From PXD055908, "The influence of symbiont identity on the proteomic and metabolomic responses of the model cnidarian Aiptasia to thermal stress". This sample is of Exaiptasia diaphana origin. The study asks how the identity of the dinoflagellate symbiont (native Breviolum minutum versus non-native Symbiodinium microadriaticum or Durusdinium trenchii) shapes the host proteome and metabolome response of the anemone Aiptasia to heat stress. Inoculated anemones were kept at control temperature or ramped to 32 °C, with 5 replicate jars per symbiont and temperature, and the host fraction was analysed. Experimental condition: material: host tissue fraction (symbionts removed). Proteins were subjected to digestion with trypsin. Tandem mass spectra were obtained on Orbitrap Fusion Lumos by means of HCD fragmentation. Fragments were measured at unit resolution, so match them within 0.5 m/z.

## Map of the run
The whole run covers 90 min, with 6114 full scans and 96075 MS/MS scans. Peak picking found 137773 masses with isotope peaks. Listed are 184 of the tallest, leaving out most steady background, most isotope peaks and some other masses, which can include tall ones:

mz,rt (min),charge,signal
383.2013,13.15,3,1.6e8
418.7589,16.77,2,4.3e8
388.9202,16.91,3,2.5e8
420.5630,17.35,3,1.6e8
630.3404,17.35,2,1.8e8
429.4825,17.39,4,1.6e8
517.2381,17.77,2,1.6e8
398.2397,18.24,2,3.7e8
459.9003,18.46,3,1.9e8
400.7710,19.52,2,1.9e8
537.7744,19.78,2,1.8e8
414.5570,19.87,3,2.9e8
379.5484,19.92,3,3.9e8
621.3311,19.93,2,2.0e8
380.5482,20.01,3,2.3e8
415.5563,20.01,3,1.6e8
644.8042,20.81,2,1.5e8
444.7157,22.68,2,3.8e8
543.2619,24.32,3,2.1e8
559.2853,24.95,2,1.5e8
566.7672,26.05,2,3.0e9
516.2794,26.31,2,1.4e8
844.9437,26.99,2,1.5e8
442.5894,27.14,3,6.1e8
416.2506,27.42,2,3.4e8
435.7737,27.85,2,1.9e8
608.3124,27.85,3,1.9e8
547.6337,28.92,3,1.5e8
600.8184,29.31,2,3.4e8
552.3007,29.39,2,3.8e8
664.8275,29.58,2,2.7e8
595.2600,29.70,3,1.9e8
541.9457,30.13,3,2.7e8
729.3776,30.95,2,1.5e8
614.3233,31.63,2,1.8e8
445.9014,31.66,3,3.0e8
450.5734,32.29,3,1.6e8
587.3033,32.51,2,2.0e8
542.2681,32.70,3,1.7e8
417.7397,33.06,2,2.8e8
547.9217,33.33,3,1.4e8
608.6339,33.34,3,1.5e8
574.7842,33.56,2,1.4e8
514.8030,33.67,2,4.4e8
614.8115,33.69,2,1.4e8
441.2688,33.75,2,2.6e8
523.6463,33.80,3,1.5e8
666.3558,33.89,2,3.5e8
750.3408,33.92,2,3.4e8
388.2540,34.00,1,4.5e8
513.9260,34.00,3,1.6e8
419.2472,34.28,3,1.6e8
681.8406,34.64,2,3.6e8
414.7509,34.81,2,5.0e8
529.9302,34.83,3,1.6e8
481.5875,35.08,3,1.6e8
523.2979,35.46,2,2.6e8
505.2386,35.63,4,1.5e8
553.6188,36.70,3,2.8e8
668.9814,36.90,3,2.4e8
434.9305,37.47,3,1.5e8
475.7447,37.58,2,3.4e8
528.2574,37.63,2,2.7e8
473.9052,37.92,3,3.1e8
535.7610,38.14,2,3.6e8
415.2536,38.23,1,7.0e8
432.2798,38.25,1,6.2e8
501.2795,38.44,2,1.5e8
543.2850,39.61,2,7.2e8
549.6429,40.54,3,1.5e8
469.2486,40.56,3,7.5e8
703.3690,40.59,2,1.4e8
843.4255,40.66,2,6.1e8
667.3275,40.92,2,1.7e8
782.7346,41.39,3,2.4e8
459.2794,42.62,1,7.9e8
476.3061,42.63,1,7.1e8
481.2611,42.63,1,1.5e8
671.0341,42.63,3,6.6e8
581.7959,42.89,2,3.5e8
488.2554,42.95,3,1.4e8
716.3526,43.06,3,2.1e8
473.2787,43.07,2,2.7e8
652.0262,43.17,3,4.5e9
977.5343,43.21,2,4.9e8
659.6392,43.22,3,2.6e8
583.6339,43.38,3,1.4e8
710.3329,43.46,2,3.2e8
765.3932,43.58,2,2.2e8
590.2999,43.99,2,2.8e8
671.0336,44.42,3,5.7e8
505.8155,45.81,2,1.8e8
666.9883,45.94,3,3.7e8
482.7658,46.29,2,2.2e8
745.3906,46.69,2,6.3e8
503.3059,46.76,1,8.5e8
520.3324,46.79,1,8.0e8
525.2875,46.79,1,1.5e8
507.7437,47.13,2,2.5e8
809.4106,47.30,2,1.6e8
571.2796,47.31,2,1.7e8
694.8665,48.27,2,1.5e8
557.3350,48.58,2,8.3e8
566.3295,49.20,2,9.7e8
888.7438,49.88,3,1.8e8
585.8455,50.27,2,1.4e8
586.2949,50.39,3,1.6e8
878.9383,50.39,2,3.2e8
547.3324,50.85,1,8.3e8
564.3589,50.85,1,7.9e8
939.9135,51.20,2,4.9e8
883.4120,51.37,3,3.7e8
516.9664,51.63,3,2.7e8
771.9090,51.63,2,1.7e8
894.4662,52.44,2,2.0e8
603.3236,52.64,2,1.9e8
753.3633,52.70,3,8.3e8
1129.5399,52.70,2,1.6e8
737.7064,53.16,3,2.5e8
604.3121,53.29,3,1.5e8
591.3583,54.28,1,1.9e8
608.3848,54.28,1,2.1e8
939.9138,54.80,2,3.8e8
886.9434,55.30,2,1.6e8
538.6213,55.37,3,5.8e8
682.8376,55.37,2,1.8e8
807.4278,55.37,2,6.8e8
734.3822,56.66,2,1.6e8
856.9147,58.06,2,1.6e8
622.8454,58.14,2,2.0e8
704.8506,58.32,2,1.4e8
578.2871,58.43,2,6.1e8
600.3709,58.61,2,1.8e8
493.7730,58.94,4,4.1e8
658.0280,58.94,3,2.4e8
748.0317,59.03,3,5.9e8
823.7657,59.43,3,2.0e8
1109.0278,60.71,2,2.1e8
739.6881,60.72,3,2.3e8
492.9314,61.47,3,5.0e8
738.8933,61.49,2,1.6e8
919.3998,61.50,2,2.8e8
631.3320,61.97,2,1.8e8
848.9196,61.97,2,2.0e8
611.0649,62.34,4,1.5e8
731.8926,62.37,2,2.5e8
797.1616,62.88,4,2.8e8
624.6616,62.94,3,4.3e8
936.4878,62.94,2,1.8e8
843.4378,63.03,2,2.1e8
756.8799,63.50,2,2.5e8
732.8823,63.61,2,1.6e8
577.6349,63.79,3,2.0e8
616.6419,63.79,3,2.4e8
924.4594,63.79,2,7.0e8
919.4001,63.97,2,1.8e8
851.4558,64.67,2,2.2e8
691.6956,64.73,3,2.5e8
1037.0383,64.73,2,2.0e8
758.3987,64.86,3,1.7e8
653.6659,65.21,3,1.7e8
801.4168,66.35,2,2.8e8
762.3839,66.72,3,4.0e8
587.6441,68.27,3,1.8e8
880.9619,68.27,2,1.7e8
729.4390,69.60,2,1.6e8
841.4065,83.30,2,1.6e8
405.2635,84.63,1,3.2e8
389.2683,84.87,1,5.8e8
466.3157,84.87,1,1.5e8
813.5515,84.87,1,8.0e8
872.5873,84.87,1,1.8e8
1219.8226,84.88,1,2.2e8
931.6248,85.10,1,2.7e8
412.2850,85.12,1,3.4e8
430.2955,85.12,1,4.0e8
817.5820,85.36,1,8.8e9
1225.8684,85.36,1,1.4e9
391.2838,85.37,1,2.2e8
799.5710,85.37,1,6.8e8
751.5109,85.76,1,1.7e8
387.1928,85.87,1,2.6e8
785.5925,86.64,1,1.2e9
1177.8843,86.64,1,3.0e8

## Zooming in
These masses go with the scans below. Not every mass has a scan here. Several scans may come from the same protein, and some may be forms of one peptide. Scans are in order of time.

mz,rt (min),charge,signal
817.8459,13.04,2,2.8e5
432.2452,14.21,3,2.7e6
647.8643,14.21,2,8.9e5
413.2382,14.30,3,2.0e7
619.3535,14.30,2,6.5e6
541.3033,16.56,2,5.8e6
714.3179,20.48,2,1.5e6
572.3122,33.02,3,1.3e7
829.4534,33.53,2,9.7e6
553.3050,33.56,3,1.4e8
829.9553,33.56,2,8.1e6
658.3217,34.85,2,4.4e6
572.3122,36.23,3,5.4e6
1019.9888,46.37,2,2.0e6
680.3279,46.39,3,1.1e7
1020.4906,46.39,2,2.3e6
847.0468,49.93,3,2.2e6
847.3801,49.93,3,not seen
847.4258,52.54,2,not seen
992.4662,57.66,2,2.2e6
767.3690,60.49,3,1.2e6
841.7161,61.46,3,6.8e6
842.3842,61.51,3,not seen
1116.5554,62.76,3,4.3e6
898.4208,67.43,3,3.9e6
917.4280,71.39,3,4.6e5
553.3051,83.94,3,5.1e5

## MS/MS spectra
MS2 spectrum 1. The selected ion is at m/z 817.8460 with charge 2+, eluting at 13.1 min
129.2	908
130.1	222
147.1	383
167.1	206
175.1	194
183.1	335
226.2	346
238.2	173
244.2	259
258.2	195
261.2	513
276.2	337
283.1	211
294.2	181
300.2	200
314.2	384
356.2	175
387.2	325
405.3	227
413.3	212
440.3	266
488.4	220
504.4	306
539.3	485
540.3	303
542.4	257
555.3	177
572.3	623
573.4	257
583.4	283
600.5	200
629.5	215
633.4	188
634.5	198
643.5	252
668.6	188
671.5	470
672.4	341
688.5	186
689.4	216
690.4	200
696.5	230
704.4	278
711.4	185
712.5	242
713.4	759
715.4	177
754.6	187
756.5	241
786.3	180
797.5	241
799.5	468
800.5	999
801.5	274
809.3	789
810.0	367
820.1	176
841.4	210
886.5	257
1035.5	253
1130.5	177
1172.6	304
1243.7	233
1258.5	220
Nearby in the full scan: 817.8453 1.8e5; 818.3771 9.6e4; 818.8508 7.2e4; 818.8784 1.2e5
First choice: [Carbamidomethyl]-QNYHEEC[Carbamidomethyl]EAGVNK 65%
Source protein: Ferritin (A0A913XC47), if the peptide is right
Fragment annotation: {"y1-H2O": 129.2, "y1": 147.1, "y2-NH3": 244.2, "y2": 261.2, "b2-NH3": 283.1, "b2": 300.2, "y5": 488.4, "b4-NH3": 583.4, "y11(2+)": 668.6, "b5-H2O": 711.4, "b5-NH3": 712.5, "precursor-H2O(2+)": 809.3, "b6-NH3": 841.4, "y9": 1035.5, "b8-NH3": 1130.5, "y10": 1172.6, "b10-NH3": 1258.5}

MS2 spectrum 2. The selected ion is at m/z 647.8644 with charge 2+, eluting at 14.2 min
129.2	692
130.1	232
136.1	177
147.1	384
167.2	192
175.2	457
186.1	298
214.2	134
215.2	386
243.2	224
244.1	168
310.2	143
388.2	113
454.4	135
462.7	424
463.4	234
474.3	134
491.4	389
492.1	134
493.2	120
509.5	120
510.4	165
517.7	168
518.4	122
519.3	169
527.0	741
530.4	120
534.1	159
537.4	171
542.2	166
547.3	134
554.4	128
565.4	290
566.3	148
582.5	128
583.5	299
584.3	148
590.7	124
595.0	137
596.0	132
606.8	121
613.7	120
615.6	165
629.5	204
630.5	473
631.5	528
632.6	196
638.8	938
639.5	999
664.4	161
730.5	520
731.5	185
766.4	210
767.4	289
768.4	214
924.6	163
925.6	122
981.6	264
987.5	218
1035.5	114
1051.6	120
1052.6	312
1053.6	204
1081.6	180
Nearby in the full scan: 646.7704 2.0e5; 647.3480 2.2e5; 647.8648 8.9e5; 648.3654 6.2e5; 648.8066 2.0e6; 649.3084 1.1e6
First choice: ELAGH[Carbamidomethyl]VTNLKR 90%
Source protein: Ferritin (A0A913XC47)
Fragment annotation: {"y1": 175.2, "a2": 215.2, "b2": 243.2, "y7(2+)": 462.7, "y8(2+)": 491.4, "y9(2+)": 527.0, "y4": 530.4, "b5-H2O": 547.3, "b5": 565.4, "y10(2+)": 583.5, "y5": 631.5, "y5 isotope": 632.6, "precursor-H2O(2+)": 638.8, "b6": 664.4, "y6": 730.5, "y6 isotope": 731.5, "y7": 924.6, "y7 isotope": 925.6, "y8": 981.6, "y9": 1052.6, "y9 isotope": 1053.6}

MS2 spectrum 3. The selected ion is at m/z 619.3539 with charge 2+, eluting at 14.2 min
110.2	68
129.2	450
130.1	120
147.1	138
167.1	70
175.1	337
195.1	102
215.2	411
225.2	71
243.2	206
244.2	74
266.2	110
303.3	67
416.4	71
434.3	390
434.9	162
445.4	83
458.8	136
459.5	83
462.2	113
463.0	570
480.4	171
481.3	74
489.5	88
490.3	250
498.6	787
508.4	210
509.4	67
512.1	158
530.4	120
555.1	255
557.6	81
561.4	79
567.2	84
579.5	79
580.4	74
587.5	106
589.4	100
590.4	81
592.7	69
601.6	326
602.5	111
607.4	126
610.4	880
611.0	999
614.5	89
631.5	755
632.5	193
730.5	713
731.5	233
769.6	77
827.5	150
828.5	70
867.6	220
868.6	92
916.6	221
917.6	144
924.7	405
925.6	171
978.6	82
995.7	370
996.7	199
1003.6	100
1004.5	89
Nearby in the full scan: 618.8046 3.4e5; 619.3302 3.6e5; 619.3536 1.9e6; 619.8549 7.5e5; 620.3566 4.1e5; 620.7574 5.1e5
Compared with scan 2, this peptide measures about 57.02 Da lighter. Shared peaks include scan 2's b2, y1, y4, y5 and y6. Moved by the same mass, divided by the ion's charge: that scan's b5 to 508.4, b6 to 607.4, y7 to 867.6, y7(2+) to 434.3, y8 to 924.7.
First choice: ELAGHVTNLKR 99%
Source protein: Ferritin (A0A913XC47)
Fragment annotation: {"imm. H": 110.2, "y1": 175.1, "a2": 215.2, "b2-H2O": 225.2, "b2": 243.2, "y2": 303.3, "y3": 416.4, "y7(2+)": 434.3, "y8(2+)": 463.0, "a5": 480.4, "b5-H2O": 490.3, "y9(2+)": 498.6, "b5": 508.4, "b5 isotope": 509.4, "y4": 530.4, "y10(2+)": 555.1, "a6": 579.5, "b6-H2O": 589.4, "b6": 607.4, "precursor-H2O(2+)": 610.4, "y5-NH3": 614.5, "y5": 631.5, "y5 isotope": 632.5, "y6": 730.5, "y6 isotope": 731.5, "y7": 867.6, "y7 isotope": 868.6, "y8": 924.7, "y8 isotope": 925.6, "y9": 995.7, "y9 isotope": 996.7}

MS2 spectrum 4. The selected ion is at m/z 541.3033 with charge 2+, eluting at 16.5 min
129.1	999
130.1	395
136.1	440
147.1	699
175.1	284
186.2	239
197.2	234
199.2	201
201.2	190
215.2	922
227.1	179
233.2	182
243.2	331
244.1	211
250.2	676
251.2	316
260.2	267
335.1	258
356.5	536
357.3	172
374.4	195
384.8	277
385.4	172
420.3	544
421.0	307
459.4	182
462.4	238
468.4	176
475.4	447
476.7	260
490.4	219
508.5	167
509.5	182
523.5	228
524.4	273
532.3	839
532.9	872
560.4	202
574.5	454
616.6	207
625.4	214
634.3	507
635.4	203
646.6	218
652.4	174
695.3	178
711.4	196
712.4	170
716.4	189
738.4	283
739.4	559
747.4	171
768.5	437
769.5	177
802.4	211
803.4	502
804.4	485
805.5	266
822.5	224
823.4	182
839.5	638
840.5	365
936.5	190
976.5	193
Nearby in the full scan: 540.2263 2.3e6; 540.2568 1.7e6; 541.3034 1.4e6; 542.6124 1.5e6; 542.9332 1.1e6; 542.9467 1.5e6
Relative to scan 3, this peptide measures about 156.10 Da lighter. The peaks in common include that scan's b2. Moved by the same mass: that scan's y2 to 147.1 (y1 here), y3 to 260.2 (y2 here), y4 to 374.4 (y3 here), y5 to 475.4 (y4 here), y6 to 574.5 (y5 here).
First choice: ELAGHVTNLK 99%
Source protein: Ferritin (A0A913XC47)
Fragment annotation: {"y1-H2O": 129.1, "y1": 147.1, "a2": 215.2, "b2": 243.2, "y2": 260.2, "y6(2+)": 356.5, "y3": 374.4, "y7(2+)": 384.8, "y8(2+)": 420.3, "y4": 475.4, "b5-H2O": 490.4, "precursor-H2O(2+)": 532.3, "y5": 574.5, "y6": 711.4, "y7": 768.5, "y7 isotope": 769.5, "b8": 822.5, "y8": 839.5, "y8 isotope": 840.5}

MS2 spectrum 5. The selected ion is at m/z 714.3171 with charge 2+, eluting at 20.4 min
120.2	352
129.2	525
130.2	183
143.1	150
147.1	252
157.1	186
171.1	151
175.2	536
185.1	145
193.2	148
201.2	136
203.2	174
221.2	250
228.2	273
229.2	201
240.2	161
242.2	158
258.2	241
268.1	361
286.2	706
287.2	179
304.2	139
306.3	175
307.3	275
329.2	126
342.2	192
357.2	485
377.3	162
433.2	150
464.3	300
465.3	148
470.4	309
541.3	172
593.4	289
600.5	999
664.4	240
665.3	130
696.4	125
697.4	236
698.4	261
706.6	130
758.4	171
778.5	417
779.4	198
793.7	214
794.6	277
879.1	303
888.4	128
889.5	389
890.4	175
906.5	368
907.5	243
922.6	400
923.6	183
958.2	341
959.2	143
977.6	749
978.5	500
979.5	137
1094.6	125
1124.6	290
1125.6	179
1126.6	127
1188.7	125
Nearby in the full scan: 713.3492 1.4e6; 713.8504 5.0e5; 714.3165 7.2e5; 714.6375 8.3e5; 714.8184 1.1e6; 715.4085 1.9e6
First choice: DSTFAQNAESTEK 99%
Source protein: Aminotransferase class I/classII large domain-containing protein (A0A913YP89)
Fragment annotation: {"imm. F": 120.2, "y1-H2O": 129.2, "y1": 147.1, "a2": 175.2, "b2-H2O": 185.1, "b2": 203.2, "b3-H2O": 286.2, "b3": 304.2, "y3": 377.3, "b4-H2O": 433.2, "y4": 464.3, "y5": 593.4, "y6": 664.4, "y6 isotope": 665.3, "y7": 778.5, "y7 isotope": 779.4, "y8-H2O": 888.4, "y8-NH3": 889.5, "y8-NH3 isotope": 890.4, "y8": 906.5, "y8 isotope": 907.5, "y9": 977.6, "y9 isotope": 978.5, "y10": 1124.6, "y10 isotope": 1125.6}

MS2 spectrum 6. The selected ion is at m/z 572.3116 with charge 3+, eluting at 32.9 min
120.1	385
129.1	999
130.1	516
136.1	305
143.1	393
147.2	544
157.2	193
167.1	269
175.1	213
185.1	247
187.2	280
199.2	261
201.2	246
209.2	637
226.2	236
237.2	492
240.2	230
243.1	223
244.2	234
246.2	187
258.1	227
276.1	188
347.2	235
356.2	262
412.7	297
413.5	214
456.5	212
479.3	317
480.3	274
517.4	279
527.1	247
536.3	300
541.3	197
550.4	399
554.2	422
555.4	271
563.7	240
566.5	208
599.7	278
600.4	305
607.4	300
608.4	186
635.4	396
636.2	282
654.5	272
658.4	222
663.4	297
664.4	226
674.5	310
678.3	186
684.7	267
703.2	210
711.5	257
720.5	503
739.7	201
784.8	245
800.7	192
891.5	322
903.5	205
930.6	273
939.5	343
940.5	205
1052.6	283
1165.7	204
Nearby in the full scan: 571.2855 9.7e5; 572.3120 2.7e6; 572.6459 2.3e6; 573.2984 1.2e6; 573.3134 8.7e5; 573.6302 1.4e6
First choice: HVNQALIDLH[Carbamidomethyl]AVAEK 75%
Source protein: Ferritin (A0A913XC47), if the peptide is right
Fragment annotation: {"y1-H2O": 129.1, "y1": 147.2, "a2": 209.2, "b2": 237.2, "b4(2+)": 240.2, "y2 or b5(2+)": 276.1, "y3": 347.2, "y6(2+)": 356.2, "y7(2+)": 412.7, "b4": 479.3, "y5": 517.4, "y9(2+) or y14(3+)": 527.1, "b5": 550.4, "precursor-H2O(3+)": 566.5, "b11(2+)": 635.4, "b6": 663.4, "y6": 711.5, "b13(2+)": 720.5, "b14(2+)": 784.8, "b8": 891.5, "y8": 939.5, "y8 isotope": 940.5, "y9": 1052.6, "y10": 1165.7}

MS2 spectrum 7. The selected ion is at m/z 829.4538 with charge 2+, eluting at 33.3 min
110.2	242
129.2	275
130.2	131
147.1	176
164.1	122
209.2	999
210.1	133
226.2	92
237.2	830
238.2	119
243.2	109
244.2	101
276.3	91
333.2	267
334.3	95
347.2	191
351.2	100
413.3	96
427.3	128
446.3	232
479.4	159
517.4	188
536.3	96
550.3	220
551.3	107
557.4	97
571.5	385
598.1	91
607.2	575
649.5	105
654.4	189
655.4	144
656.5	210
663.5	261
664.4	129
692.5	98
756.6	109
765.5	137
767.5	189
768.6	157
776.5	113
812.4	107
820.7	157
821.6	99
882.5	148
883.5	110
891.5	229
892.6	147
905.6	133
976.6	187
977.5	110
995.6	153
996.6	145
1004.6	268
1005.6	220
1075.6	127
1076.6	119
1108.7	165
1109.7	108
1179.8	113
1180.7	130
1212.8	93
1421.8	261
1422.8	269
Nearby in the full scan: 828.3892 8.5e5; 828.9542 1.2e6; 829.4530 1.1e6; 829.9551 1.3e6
First choice: HVNQALIDLHAVAEK 99%
Source protein: Ferritin (A0A913XC47)
Fragment annotation: {"y1-H2O": 129.2, "y1": 147.1, "a2": 209.2, "b2": 237.2, "y2": 276.3, "b3-H2O": 333.2, "y3": 347.2, "b3": 351.2, "y4": 446.3, "b4": 479.4, "y5": 517.4, "b5": 550.3, "b5 isotope": 551.3, "b10(2+)": 571.5, "b11(2+)": 607.2, "y6": 654.4, "b6": 663.5, "b6 isotope": 664.4, "b14(2+)": 756.6, "y7": 767.5, "b7": 776.5, "precursor-H2O(2+)": 820.7, "y8": 882.5, "b8": 891.5, "b8 isotope": 892.6, "a9": 976.6, "y9": 995.6, "b9": 1004.6, "y10": 1108.7, "y10 isotope": 1109.7, "y11": 1179.8, "b11": 1212.8, "y13": 1421.8, "y13 isotope": 1422.8}

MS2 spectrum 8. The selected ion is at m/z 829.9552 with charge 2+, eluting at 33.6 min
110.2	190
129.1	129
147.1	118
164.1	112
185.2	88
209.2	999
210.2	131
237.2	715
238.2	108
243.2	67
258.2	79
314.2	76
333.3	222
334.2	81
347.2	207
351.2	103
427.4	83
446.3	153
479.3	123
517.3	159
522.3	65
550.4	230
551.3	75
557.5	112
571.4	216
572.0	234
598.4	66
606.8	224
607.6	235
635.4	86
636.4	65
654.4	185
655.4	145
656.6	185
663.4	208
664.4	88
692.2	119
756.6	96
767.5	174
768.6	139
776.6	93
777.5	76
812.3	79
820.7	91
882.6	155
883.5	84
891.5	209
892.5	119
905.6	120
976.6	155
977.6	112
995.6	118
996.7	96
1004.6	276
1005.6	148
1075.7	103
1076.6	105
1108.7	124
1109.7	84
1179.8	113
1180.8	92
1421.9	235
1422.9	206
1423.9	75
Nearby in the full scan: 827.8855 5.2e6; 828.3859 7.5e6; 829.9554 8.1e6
First choice: HVNQALIDLHAVAEK selected as M+1 99%
Source protein: Ferritin (A0A913XC47)
Fragment annotation: {"y1-H2O": 129.1, "y1": 147.1, "a2": 209.2, "b2": 237.2, "y2-H2O": 258.2, "b3-H2O": 333.3, "y3": 347.2, "b3": 351.2, "y4": 446.3, "b4": 479.3, "y5": 517.3, "a5": 522.3, "b5": 550.4, "b5 isotope": 551.3, "b10(2+)": 571.4, "a6": 635.4, "y6": 654.4, "b12(2+)": 656.6, "b6": 663.4, "b6 isotope": 664.4, "b13(2+)": 692.2, "b14(2+)": 756.6, "y7": 767.5, "b7": 776.6, "precursor-H2O(2+)": 820.7, "y8": 882.6, "y8 isotope": 883.5, "b8": 891.5, "b8 isotope": 892.5, "y9": 995.6, "b9": 1004.6, "b9 isotope": 1005.6, "y10": 1108.7, "y10 isotope": 1109.7, "y11": 1179.8, "y11 isotope": 1180.8, "y13": 1421.9, "y13 isotope": 1422.9}

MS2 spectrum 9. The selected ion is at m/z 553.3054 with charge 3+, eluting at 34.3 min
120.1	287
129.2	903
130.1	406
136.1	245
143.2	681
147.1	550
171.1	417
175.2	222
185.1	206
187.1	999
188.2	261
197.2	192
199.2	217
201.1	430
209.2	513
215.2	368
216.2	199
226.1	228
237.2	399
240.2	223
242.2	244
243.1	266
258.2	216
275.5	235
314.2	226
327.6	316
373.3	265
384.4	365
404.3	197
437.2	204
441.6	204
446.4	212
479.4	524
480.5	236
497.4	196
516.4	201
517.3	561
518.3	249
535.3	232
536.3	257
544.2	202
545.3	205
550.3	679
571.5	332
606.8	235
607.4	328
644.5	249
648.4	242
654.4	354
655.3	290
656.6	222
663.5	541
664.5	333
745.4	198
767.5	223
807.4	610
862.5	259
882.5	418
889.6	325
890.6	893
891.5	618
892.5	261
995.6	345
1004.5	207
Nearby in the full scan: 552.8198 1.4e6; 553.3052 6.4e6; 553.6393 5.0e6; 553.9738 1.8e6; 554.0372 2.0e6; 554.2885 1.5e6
The same neutral mass as scan 7, at another charge. The peaks in common include scan 7's b10(2+), b11(2+), y1, y5, y6, y7, y8 and y9.
First choice: HVNQALIDLHAVAEK 99%
Source protein: Ferritin (A0A913XC47)
Fragment annotation: {"y1-H2O": 129.2, "y1": 147.1, "a2": 209.2, "b2": 237.2, "b4(2+)": 240.2, "y2-H2O": 258.2, "y7(2+)": 384.4, "y4 or b8(2+)": 446.4, "b4": 479.4, "y5": 517.3, "y5 isotope": 518.3, "b5": 550.3, "b10(2+)": 571.5, "b11(2+)": 606.8, "y6": 654.4, "b12(2+)": 656.6, "b6": 663.5, "y7": 767.5, "y8": 882.5, "y9": 995.6, "b9": 1004.5}

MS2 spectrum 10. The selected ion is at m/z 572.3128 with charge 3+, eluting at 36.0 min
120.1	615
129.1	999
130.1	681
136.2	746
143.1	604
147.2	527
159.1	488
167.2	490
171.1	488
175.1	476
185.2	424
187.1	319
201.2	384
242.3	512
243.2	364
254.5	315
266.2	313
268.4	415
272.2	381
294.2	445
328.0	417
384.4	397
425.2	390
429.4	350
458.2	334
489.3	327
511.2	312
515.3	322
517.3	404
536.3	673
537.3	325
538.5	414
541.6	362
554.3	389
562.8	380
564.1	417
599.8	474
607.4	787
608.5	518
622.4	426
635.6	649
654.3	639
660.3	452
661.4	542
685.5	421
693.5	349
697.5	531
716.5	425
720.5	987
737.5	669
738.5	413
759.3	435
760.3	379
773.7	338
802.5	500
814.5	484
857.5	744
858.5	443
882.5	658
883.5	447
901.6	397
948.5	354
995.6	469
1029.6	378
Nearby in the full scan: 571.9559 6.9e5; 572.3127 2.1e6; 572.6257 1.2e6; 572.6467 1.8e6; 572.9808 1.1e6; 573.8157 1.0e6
Compared with scan 9, the neutral mass is about 57.02 Da heavier. Recurring here: that scan's y1, y5, y7(2+), y8 and y9. Shifted by that mass, divided by the ion's charge: that scan's b2 to 294.2, b4 to 536.3, b5 to 607.4, b10(2+) to 599.8, b11(2+) to 635.6.
First choice: H[Carbamidomethyl]VNQALIDLHAVAEK 50%; else [Carbamidomethyl]-HVNQALIDLHAVAEK 20%
Source protein: Ferritin (A0A913XC47), if the peptide is right
Fragment annotation for the leading candidate: {"y1-H2O": 129.1, "y1": 147.2, "a1": 167.2, "a2": 266.2, "b2": 294.2, "y7(2+)": 384.4, "y5": 517.3, "b4": 536.3, "b4 isotope": 537.3, "b10(2+)": 599.8, "b5": 607.4, "b11(2+)": 635.6, "y6 or y12(2+)": 654.3, "b13(2+) or b6": 720.5, "y8": 882.5, "y8 isotope": 883.5, "b8": 948.5, "y9": 995.6}

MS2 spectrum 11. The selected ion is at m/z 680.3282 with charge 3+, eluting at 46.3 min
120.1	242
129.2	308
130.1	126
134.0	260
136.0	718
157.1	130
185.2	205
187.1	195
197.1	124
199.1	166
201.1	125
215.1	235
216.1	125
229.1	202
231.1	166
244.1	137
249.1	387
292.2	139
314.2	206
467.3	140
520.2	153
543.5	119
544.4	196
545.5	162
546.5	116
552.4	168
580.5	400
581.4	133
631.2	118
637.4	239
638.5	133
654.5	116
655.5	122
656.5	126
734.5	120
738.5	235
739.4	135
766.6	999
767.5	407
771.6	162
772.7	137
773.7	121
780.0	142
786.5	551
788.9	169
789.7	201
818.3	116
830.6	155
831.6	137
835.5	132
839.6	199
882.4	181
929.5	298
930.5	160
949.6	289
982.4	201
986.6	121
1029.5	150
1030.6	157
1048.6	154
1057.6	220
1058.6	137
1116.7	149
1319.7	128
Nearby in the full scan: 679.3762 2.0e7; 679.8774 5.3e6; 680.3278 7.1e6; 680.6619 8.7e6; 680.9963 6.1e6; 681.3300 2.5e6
First choice: RVGPGLGEYQFDKETLDD 99%
Source protein: Ferritin (A0A913XC47)
Fragment annotation: {"imm. F": 120.1, "a1": 129.2, "y1": 134.0, "imm. Y": 136.0, "b3(2+)": 157.1, "y2-H2O": 231.1, "y2": 249.1, "b5": 467.3, "a6": 552.4, "b6": 580.5, "b6 isotope": 581.4, "b7 or y10(2+)": 637.4, "a8": 738.5, "b8": 766.6, "b8 isotope": 767.5, "b14-H2O(2+)": 780.0, "b14(2+)": 788.9, "y7-NH3": 818.3, "b15-H2O(2+)": 830.6, "y7": 835.5, "b15(2+)": 839.6, "b9": 929.5, "b9 isotope": 930.5, "y8": 982.4, "b10": 1057.6, "b10 isotope": 1058.6, "b12": 1319.7}

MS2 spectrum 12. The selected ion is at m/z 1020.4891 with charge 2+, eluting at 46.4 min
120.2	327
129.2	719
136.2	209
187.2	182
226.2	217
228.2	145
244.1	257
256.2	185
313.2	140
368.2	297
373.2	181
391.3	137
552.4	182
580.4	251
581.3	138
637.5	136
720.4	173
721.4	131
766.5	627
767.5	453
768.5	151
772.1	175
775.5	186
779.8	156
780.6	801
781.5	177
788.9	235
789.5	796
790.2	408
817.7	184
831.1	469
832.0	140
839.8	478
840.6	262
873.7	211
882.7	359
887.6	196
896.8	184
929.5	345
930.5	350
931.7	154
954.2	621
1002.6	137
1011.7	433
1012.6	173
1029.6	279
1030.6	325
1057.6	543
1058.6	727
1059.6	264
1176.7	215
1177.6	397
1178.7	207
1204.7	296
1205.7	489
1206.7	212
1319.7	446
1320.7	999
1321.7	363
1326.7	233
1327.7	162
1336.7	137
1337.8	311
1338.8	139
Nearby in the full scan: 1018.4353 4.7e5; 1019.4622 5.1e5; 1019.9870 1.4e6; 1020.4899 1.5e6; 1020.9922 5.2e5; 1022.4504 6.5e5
First choice: RVGPGLGEYQFDKETLDD selected as M+1 95%
Source protein: Ferritin (A0A913XC47)
Fragment annotation: {"imm. F": 120.2, "a1": 129.2, "imm. Y": 136.2, "a2": 228.2, "b2": 256.2, "b3": 313.2, "a6": 552.4, "b6": 580.4, "b7": 637.5, "y6": 720.4, "b8": 766.5, "b9": 929.5, "a10": 1029.6, "b10": 1057.6, "a11": 1176.7, "b11": 1204.7, "b12": 1319.7}

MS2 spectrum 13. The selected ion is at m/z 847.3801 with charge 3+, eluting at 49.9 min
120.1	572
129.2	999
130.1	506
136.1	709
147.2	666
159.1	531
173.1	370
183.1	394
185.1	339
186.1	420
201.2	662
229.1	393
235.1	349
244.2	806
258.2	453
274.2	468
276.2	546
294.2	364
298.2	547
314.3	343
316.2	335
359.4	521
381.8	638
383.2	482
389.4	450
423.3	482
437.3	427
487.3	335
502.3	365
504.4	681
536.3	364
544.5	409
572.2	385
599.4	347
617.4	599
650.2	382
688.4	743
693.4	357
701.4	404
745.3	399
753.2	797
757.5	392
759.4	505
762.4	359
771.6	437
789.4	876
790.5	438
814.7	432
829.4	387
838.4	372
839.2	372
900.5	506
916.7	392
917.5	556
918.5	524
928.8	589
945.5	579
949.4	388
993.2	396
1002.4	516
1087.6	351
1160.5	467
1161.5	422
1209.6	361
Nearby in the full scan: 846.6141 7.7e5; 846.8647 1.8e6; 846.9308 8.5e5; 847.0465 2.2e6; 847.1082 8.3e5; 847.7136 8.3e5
First choice: KPEC[Carbamidomethyl]DEWGTGLDSM[Oxidation]QTALDLEK selected as M+1 95%
Source protein: Ferritin (A0A913XC47)
Fragment annotation: {"y1": 147.2, "imm. W": 159.1, "y2": 276.2, "y3": 389.4, "y4": 504.4, "y5": 617.4, "y6": 688.4, "b6": 759.4, "y7": 789.4, "y7 isotope": 790.5, "y8": 917.5, "b7": 945.5, "b8": 1002.4, "b10": 1160.5, "b10 isotope": 1161.5}

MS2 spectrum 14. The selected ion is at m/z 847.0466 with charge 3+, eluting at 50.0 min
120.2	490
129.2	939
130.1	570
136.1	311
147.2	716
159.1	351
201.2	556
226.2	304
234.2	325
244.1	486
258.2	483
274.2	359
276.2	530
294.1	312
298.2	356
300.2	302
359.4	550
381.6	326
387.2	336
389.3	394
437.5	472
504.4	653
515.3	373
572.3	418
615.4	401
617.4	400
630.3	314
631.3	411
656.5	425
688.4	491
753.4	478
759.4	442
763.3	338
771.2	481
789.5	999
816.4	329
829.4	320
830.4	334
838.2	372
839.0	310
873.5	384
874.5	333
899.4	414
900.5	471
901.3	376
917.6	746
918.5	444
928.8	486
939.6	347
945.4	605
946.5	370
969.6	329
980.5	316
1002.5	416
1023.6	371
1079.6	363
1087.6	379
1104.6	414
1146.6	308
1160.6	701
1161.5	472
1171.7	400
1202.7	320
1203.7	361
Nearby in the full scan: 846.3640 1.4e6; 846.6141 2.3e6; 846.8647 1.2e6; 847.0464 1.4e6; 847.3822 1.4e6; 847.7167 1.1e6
First choice: KPEC[Carbamidomethyl]DEWGTGLDSM[Oxidation]QTALDLEK 99%
Source protein: Ferritin (A0A913XC47)
Fragment annotation: {"y1-H2O": 129.2, "y1": 147.2, "imm. W": 159.1, "b2": 226.2, "y2": 276.2, "y3": 389.3, "y4": 504.4, "b4": 515.3, "y5": 617.4, "b5": 630.3, "y6": 688.4, "b6": 759.4, "y7": 789.5, "y8": 917.6, "y8 isotope": 918.5, "b7": 945.4, "b7 isotope": 946.5, "b8": 1002.5, "b10": 1160.6, "b10 isotope": 1161.5}

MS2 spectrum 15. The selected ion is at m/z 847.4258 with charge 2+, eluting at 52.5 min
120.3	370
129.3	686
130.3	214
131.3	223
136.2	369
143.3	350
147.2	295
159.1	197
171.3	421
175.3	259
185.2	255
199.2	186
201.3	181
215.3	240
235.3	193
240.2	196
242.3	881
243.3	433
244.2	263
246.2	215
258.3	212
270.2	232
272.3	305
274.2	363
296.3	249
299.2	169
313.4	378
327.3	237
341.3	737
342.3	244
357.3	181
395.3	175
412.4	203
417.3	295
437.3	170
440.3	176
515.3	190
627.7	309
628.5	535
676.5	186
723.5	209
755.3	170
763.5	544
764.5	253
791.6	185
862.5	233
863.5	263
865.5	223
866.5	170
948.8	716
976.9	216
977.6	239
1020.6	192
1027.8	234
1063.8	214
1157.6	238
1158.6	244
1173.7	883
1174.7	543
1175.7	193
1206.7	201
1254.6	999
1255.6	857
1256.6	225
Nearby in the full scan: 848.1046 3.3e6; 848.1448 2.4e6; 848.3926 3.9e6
First choice: GIAVVPPSAFYSDENK 90%
Source protein: Aminotransferase class I/classII large domain-containing protein (A0A913YP89)
Fragment annotation: {"imm. F": 120.3, "imm. Y": 136.2, "a2": 143.3, "y1": 147.2, "b2": 171.3, "b3": 242.3, "a4": 313.4, "b4": 341.3, "a5": 412.4, "b5": 440.3, "y6": 755.3, "y10": 1157.6, "y11": 1254.6, "y11 isotope": 1255.6}

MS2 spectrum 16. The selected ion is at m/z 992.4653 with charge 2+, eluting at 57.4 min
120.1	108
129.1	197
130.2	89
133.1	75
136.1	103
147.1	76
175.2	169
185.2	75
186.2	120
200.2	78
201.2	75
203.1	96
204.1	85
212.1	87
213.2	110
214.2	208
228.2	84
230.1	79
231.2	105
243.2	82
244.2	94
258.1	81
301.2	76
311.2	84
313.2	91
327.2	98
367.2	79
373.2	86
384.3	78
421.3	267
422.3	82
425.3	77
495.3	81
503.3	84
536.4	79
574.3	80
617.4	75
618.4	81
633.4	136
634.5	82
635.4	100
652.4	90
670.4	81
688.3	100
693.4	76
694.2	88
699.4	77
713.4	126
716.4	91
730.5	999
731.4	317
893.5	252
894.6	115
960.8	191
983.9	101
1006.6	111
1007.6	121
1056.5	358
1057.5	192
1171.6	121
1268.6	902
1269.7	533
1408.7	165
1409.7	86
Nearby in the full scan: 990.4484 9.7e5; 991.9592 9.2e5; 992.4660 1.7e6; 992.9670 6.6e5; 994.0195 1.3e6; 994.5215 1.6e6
First choice: VNLGQGM[Oxidation]PDYYPPDFVR 99%
Source protein: Aminotransferase class I/classII large domain-containing protein (A0A913YP89)
Fragment annotation: {"imm. F": 120.1, "imm. Y": 136.1, "y1": 175.2, "a2": 186.2, "b2": 214.2, "b3": 327.2, "b4-NH3": 367.2, "b4": 384.3, "y3": 421.3, "y3 isotope": 422.3, "b5-NH3": 495.3, "y4": 536.4, "y5": 633.4, "a7": 688.3, "b7-NH3": 699.4, "y6-NH3": 713.4, "b7": 716.4, "y6": 730.5, "y6 isotope": 731.4, "y7": 893.5, "y7 isotope": 894.6, "y8": 1056.5, "y8 isotope": 1057.5, "y9": 1171.6, "y10": 1268.6, "y10 isotope": 1269.7}

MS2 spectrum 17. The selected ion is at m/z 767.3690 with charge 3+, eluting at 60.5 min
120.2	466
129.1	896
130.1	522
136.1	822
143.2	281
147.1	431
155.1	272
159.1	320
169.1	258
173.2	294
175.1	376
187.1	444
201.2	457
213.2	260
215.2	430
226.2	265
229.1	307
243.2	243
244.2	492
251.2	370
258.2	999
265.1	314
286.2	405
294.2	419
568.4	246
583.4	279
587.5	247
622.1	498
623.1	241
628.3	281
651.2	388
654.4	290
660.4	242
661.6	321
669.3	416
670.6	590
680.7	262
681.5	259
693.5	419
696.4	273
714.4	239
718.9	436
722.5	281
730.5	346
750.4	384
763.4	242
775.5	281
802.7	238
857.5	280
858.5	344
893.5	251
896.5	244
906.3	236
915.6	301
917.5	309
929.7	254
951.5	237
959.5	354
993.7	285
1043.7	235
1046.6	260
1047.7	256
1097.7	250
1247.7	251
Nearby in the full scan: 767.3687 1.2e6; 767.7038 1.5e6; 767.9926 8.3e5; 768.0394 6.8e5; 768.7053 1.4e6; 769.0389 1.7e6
First choice: VDTGVDLNEYDKSNDLLDFK 90%
Source protein: Aminotransferase class I/classII large domain-containing protein (A0A913YP89)
Fragment annotation: {"imm. F": 120.2, "y1-H2O": 129.1, "imm. Y": 136.1, "y1": 147.1, "a2": 187.1, "b2": 215.2, "y2": 294.2, "b6": 587.5, "b13(2+)": 718.9, "y6": 750.4, "y14(2+)": 857.5, "y8": 951.5, "y18(2+)": 1043.7}

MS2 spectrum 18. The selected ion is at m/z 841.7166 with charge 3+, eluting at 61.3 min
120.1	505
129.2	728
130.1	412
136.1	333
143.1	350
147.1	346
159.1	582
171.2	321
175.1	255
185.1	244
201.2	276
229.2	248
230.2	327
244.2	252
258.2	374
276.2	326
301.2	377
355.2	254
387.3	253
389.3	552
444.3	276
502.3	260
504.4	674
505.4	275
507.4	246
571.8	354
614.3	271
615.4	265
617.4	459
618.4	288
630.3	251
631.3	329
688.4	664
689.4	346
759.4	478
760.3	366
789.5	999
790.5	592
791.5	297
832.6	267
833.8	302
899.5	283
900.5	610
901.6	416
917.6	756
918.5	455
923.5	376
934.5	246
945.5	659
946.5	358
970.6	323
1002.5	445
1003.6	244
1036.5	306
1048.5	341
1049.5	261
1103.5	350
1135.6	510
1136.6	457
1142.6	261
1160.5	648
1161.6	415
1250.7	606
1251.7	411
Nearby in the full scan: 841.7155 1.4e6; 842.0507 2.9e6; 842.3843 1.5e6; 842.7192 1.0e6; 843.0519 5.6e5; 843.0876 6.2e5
Relative to scan 14, the neutral mass is about 15.99 Da lighter. The peaks in common include scan 14's y1, y2, y3, y4, y5, y6, y7 and y8.
First choice: KPEC[Carbamidomethyl]DEWGTGLDSMQTALDLEK 99%
Source protein: Ferritin (A0A913XC47)
Fragment annotation: {"y1": 147.1, "imm. W": 159.1, "b4(2+) or y2-H2O": 258.2, "y2": 276.2, "b3": 355.2, "y3": 389.3, "y4": 504.4, "y4 isotope": 505.4, "y5": 617.4, "b5": 630.3, "y6": 688.4, "y6 isotope": 689.4, "b6": 759.4, "y7": 789.5, "y7 isotope": 790.5, "y8-H2O": 899.5, "y8": 917.6, "b7": 945.5, "b7 isotope": 946.5, "b8": 1002.5, "b8 isotope": 1003.6, "y9": 1048.5, "y9 isotope": 1049.5, "b9": 1103.5, "y10": 1135.6, "y10 isotope": 1136.6, "b10-H2O": 1142.6, "b10": 1160.5, "b10 isotope": 1161.6, "y11": 1250.7, "y11 isotope": 1251.7}

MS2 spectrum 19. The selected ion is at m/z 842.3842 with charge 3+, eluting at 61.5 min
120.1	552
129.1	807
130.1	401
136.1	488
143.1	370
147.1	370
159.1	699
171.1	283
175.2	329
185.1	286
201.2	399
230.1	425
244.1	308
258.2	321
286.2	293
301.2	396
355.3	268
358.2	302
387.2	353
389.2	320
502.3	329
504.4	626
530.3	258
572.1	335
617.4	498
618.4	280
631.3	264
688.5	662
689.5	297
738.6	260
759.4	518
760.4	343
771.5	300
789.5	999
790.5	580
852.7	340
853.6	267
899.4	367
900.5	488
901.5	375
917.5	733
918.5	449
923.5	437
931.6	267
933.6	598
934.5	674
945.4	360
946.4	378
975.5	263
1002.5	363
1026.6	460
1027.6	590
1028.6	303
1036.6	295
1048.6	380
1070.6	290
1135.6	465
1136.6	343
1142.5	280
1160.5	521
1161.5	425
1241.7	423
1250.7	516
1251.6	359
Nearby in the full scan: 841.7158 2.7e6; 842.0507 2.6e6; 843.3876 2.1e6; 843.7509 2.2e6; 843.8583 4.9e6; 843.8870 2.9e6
First choice: KPEC[Carbamidomethyl]DEWGTGLDSMQTALDLEK selected as M+2 99%
Source protein: Ferritin (A0A913XC47)
Fragment annotation: {"y1-H2O": 129.1, "y1": 147.1, "imm. W": 159.1, "b4(2+) or y2-H2O": 258.2, "b3": 355.3, "y3": 389.2, "y4": 504.4, "y5": 617.4, "y6": 688.5, "y6 isotope": 689.5, "b13(2+)": 738.6, "b6": 759.4, "y7": 789.5, "y7 isotope": 790.5, "y8": 917.5, "b7": 945.4, "b8": 1002.5, "y9": 1048.6, "y10": 1135.6, "y10 isotope": 1136.6, "b10-H2O": 1142.5, "b10": 1160.5, "b10 isotope": 1161.5, "y11": 1250.7, "y11 isotope": 1251.6}

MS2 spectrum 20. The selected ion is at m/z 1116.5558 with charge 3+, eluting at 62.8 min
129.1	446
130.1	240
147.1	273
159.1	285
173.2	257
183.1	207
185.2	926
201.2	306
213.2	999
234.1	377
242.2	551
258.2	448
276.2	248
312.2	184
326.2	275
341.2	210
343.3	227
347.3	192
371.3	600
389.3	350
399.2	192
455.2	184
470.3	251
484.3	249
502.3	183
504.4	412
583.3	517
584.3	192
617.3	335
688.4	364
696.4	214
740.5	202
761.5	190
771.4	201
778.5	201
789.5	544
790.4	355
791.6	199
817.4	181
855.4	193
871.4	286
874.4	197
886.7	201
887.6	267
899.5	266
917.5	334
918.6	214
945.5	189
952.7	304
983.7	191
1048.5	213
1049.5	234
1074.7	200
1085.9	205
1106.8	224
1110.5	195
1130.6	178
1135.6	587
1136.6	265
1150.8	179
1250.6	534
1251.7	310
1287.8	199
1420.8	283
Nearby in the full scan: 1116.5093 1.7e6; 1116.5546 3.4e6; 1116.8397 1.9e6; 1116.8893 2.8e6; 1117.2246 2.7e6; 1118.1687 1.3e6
First choice: IVLQEIKKPEC[Carbamidomethyl]DEWGTGLDSMQTALDLEK selected as M+1 99%
Source protein: Ferritin (A0A913XC47)
Fragment annotation: {"y1-H2O": 129.1, "y1": 147.1, "imm. W": 159.1, "a2": 185.2, "b2": 213.2, "y2": 276.2, "b3": 326.2, "y3-H2O": 371.3, "y3": 389.3, "y4": 504.4, "b5": 583.3, "b5 isotope": 584.3, "y5": 617.3, "y6": 688.4, "b6": 696.4, "y14(2+)": 761.5, "y7-H2O": 771.4, "y7": 789.5, "y7 isotope": 790.4, "y8-H2O": 899.5, "y8": 917.5, "y8 isotope": 918.6, "b8": 952.7, "b17-H2O(2+)": 983.7, "y9": 1048.5, "b19(2+)": 1106.8, "precursor-H2O(3+)": 1110.5, "y10": 1135.6, "y10 isotope": 1136.6, "y11": 1250.6, "y11 isotope": 1251.7, "y13": 1420.8}

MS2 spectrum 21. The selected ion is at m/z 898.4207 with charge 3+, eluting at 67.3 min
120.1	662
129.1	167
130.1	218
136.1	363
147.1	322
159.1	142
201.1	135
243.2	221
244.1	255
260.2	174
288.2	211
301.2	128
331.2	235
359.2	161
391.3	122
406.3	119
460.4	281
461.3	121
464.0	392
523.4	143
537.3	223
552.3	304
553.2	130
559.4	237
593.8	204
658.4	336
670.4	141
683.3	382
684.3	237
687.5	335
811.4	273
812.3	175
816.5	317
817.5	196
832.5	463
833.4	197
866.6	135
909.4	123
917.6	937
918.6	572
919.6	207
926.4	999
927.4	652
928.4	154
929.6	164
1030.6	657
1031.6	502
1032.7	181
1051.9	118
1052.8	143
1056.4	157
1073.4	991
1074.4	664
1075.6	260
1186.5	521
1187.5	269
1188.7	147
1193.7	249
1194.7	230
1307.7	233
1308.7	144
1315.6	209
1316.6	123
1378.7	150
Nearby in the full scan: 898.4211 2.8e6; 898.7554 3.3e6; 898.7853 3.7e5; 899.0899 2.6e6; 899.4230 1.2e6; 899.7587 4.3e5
First choice: HGDNQMQDFLEANYLTEQVEAIK 99%
Source protein: Ferritin (A0A913XC47)
Fragment annotation: {"imm. F": 120.1, "y1-H2O": 129.1, "imm. Y": 136.1, "y1": 147.1, "y2-NH3": 243.2, "y2": 260.2, "y3": 331.2, "b7(2+)": 406.3, "y4": 460.4, "b8(2+)": 464.0, "b9(2+)": 537.3, "b5": 552.3, "b5 isotope": 553.2, "y5": 559.4, "b10(2+)": 593.8, "b11(2+)": 658.4, "b6": 683.3, "y6": 687.5, "b7": 811.4, "b7 isotope": 812.3, "y7": 816.5, "y7 isotope": 817.5, "b14(2+)": 832.5, "b8-NH3": 909.4, "y8": 917.6, "y8 isotope": 918.6, "b8": 926.4, "b8 isotope": 927.4, "y9": 1030.6, "y9 isotope": 1031.6, "b9-NH3": 1056.4, "b9": 1073.4, "b9 isotope": 1074.4, "b10": 1186.5, "b10 isotope": 1187.5, "y10": 1193.7, "y10 isotope": 1194.7, "y11": 1307.7, "y11 isotope": 1308.7, "b11": 1315.6, "b11 isotope": 1316.6, "y12": 1378.7}

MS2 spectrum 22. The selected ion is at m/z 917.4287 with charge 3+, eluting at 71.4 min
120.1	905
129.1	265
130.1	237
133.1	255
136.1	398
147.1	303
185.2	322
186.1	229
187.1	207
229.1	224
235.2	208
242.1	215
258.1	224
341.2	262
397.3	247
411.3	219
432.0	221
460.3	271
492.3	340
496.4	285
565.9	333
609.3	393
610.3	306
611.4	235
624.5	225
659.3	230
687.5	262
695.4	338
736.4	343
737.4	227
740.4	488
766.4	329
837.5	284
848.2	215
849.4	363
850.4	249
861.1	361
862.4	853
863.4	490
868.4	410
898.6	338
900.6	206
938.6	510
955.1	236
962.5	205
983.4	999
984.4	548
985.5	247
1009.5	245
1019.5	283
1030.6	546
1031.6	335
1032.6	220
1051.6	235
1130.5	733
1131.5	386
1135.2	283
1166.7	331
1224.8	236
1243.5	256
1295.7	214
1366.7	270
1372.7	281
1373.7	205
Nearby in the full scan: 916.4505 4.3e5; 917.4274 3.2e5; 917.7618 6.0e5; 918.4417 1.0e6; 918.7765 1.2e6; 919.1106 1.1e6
First choice: [Carbamidomethyl]-HGDNQMQDFLEANYLTEQVEAIK 50%; else H[Carbamidomethyl]GDNQMQDFLEANYLTEQVEAIK 20%
Source protein: Ferritin (A0A913XC47), if the peptide is right
Fragment annotation for the leading candidate: {"imm. F": 120.1, "y1-H2O": 129.1, "imm. Y": 136.1, "y1": 147.1, "y4": 460.3, "b8(2+)": 492.3, "b9(2+)": 565.9, "b5": 609.3, "y6": 687.5, "b6": 740.4, "b14(2+)": 861.1, "b7": 868.4, "y8-NH3": 900.6, "b8": 983.4, "b8 isotope": 984.4, "y9": 1030.6, "y9 isotope": 1031.6, "b9": 1130.5, "b9 isotope": 1131.5, "b10": 1243.5, "b11": 1372.7, "b11 isotope": 1373.7}

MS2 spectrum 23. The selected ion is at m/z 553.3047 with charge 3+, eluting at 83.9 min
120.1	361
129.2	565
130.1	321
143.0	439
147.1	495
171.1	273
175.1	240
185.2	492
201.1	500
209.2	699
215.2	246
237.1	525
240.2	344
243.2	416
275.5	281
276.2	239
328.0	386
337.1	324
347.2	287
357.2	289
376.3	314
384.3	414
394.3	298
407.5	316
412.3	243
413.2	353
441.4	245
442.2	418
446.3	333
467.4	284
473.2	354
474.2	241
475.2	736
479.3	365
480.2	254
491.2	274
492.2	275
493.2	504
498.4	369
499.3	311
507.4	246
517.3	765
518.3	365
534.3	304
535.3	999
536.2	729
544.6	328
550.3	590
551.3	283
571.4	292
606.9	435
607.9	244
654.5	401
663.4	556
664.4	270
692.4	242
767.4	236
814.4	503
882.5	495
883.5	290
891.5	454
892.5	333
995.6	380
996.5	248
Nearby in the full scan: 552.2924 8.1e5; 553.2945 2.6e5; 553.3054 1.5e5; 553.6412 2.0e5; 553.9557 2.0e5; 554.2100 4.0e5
The same neutral mass as scan 7, at another charge, but 51 min later. Recurring here: scan 7's y1, y2, y3, y4, y5, y7, y8 and y9.
First choice: HVNQALIDLHAVAEK 99%
Source protein: Ferritin (A0A913XC47)
Fragment annotation: {"y1-H2O": 129.2, "y1": 147.1, "a2": 209.2, "b2": 237.1, "b4(2+)": 240.2, "y2": 276.2, "y3": 347.2, "y7(2+)": 384.3, "y11(3+)": 394.3, "y4": 446.3, "b4": 479.3, "y9(2+)": 498.4, "y5": 517.3, "b5": 550.3, "b5 isotope": 551.3, "b10(2+)": 571.4, "b11(2+)": 606.9, "y6 or y12(2+)": 654.5, "b6": 663.4, "b6 isotope": 664.4, "b13(2+)": 692.4, "y7": 767.4, "y8": 882.5, "y8 isotope": 883.5, "b8": 891.5, "b8 isotope": 892.5, "y9": 995.6, "y9 isotope": 996.5}

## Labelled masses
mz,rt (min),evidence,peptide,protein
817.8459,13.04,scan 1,[Carbamidomethyl]-QNYHEEC[Carbamidomethyl]EAGVNK (uncertain),"Ferritin (A0A913XC47), if the peptide is right"
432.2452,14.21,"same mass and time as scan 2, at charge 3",ELAGH[Carbamidomethyl]VTNLKR,Ferritin (A0A913XC47)
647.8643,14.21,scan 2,ELAGH[Carbamidomethyl]VTNLKR,Ferritin (A0A913XC47)
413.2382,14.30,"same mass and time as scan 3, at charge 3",ELAGHVTNLKR,Ferritin (A0A913XC47)
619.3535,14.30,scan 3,ELAGHVTNLKR,Ferritin (A0A913XC47)
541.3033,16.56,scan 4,ELAGHVTNLK,Ferritin (A0A913XC47)
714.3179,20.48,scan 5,DSTFAQNAESTEK,Aminotransferase class I/classII large domain-containing protein (A0A913YP89)
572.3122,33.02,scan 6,HVNQALIDLH[Carbamidomethyl]AVAEK (uncertain),"Ferritin (A0A913XC47), if the peptide is right"
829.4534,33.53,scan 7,HVNQALIDLHAVAEK,Ferritin (A0A913XC47)
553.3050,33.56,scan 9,HVNQALIDLHAVAEK,Ferritin (A0A913XC47)
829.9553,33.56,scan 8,HVNQALIDLHAVAEK selected as M+1,Ferritin (A0A913XC47)
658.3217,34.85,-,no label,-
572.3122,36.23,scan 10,H[Carbamidomethyl]VNQALIDLHAVAEK (uncertain),"Ferritin (A0A913XC47), if the peptide is right"
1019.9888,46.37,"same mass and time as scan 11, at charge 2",RVGPGLGEYQFDKETLDD,Ferritin (A0A913XC47)
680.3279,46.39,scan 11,RVGPGLGEYQFDKETLDD,Ferritin (A0A913XC47)
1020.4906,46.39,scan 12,RVGPGLGEYQFDKETLDD selected as M+1,Ferritin (A0A913XC47)
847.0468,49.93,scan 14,KPEC[Carbamidomethyl]DEWGTGLDSM[Oxidation]QTALDLEK,Ferritin (A0A913XC47)
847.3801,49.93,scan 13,KPEC[Carbamidomethyl]DEWGTGLDSM[Oxidation]QTALDLEK selected as M+1,Ferritin (A0A913XC47)
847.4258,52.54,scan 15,GIAVVPPSAFYSDENK,Aminotransferase class I/classII large domain-containing protein (A0A913YP89)
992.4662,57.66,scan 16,VNLGQGM[Oxidation]PDYYPPDFVR,Aminotransferase class I/classII large domain-containing protein (A0A913YP89)
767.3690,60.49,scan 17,VDTGVDLNEYDKSNDLLDFK,Aminotransferase class I/classII large domain-containing protein (A0A913YP89)
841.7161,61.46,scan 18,KPEC[Carbamidomethyl]DEWGTGLDSMQTALDLEK,Ferritin (A0A913XC47)
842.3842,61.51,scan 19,KPEC[Carbamidomethyl]DEWGTGLDSMQTALDLEK selected as M+2,Ferritin (A0A913XC47)
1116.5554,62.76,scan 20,IVLQEIKKPEC[Carbamidomethyl]DEWGTGLDSMQTALDLEK selected as M+1,Ferritin (A0A913XC47)
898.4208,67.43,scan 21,HGDNQMQDFLEANYLTEQVEAIK,Ferritin (A0A913XC47)
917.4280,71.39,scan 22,[Carbamidomethyl]-HGDNQMQDFLEANYLTEQVEAIK (only a guess),"Ferritin (A0A913XC47), if the peptide is right"
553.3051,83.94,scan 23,HVNQALIDLHAVAEK,Ferritin (A0A913XC47)

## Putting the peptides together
- Scans 2, 3, 4, 7, 8, 9, 11, 12, 13, 14, 18, 19, 20, 21 and 23: 7 peptides of Ferritin (A0A913XC47). These scans cover residues 76-170 of its 170 residues. Scans 1, 6, 10 and 22 may belong here too.
- Scans 5, 15, 16 and 17: 4 peptides of Aminotransferase class I/classII large domain-containing protein (A0A913YP89). These scans cover residues 85-101, 354-366, 398-417 and 427-442 of its 476 residues.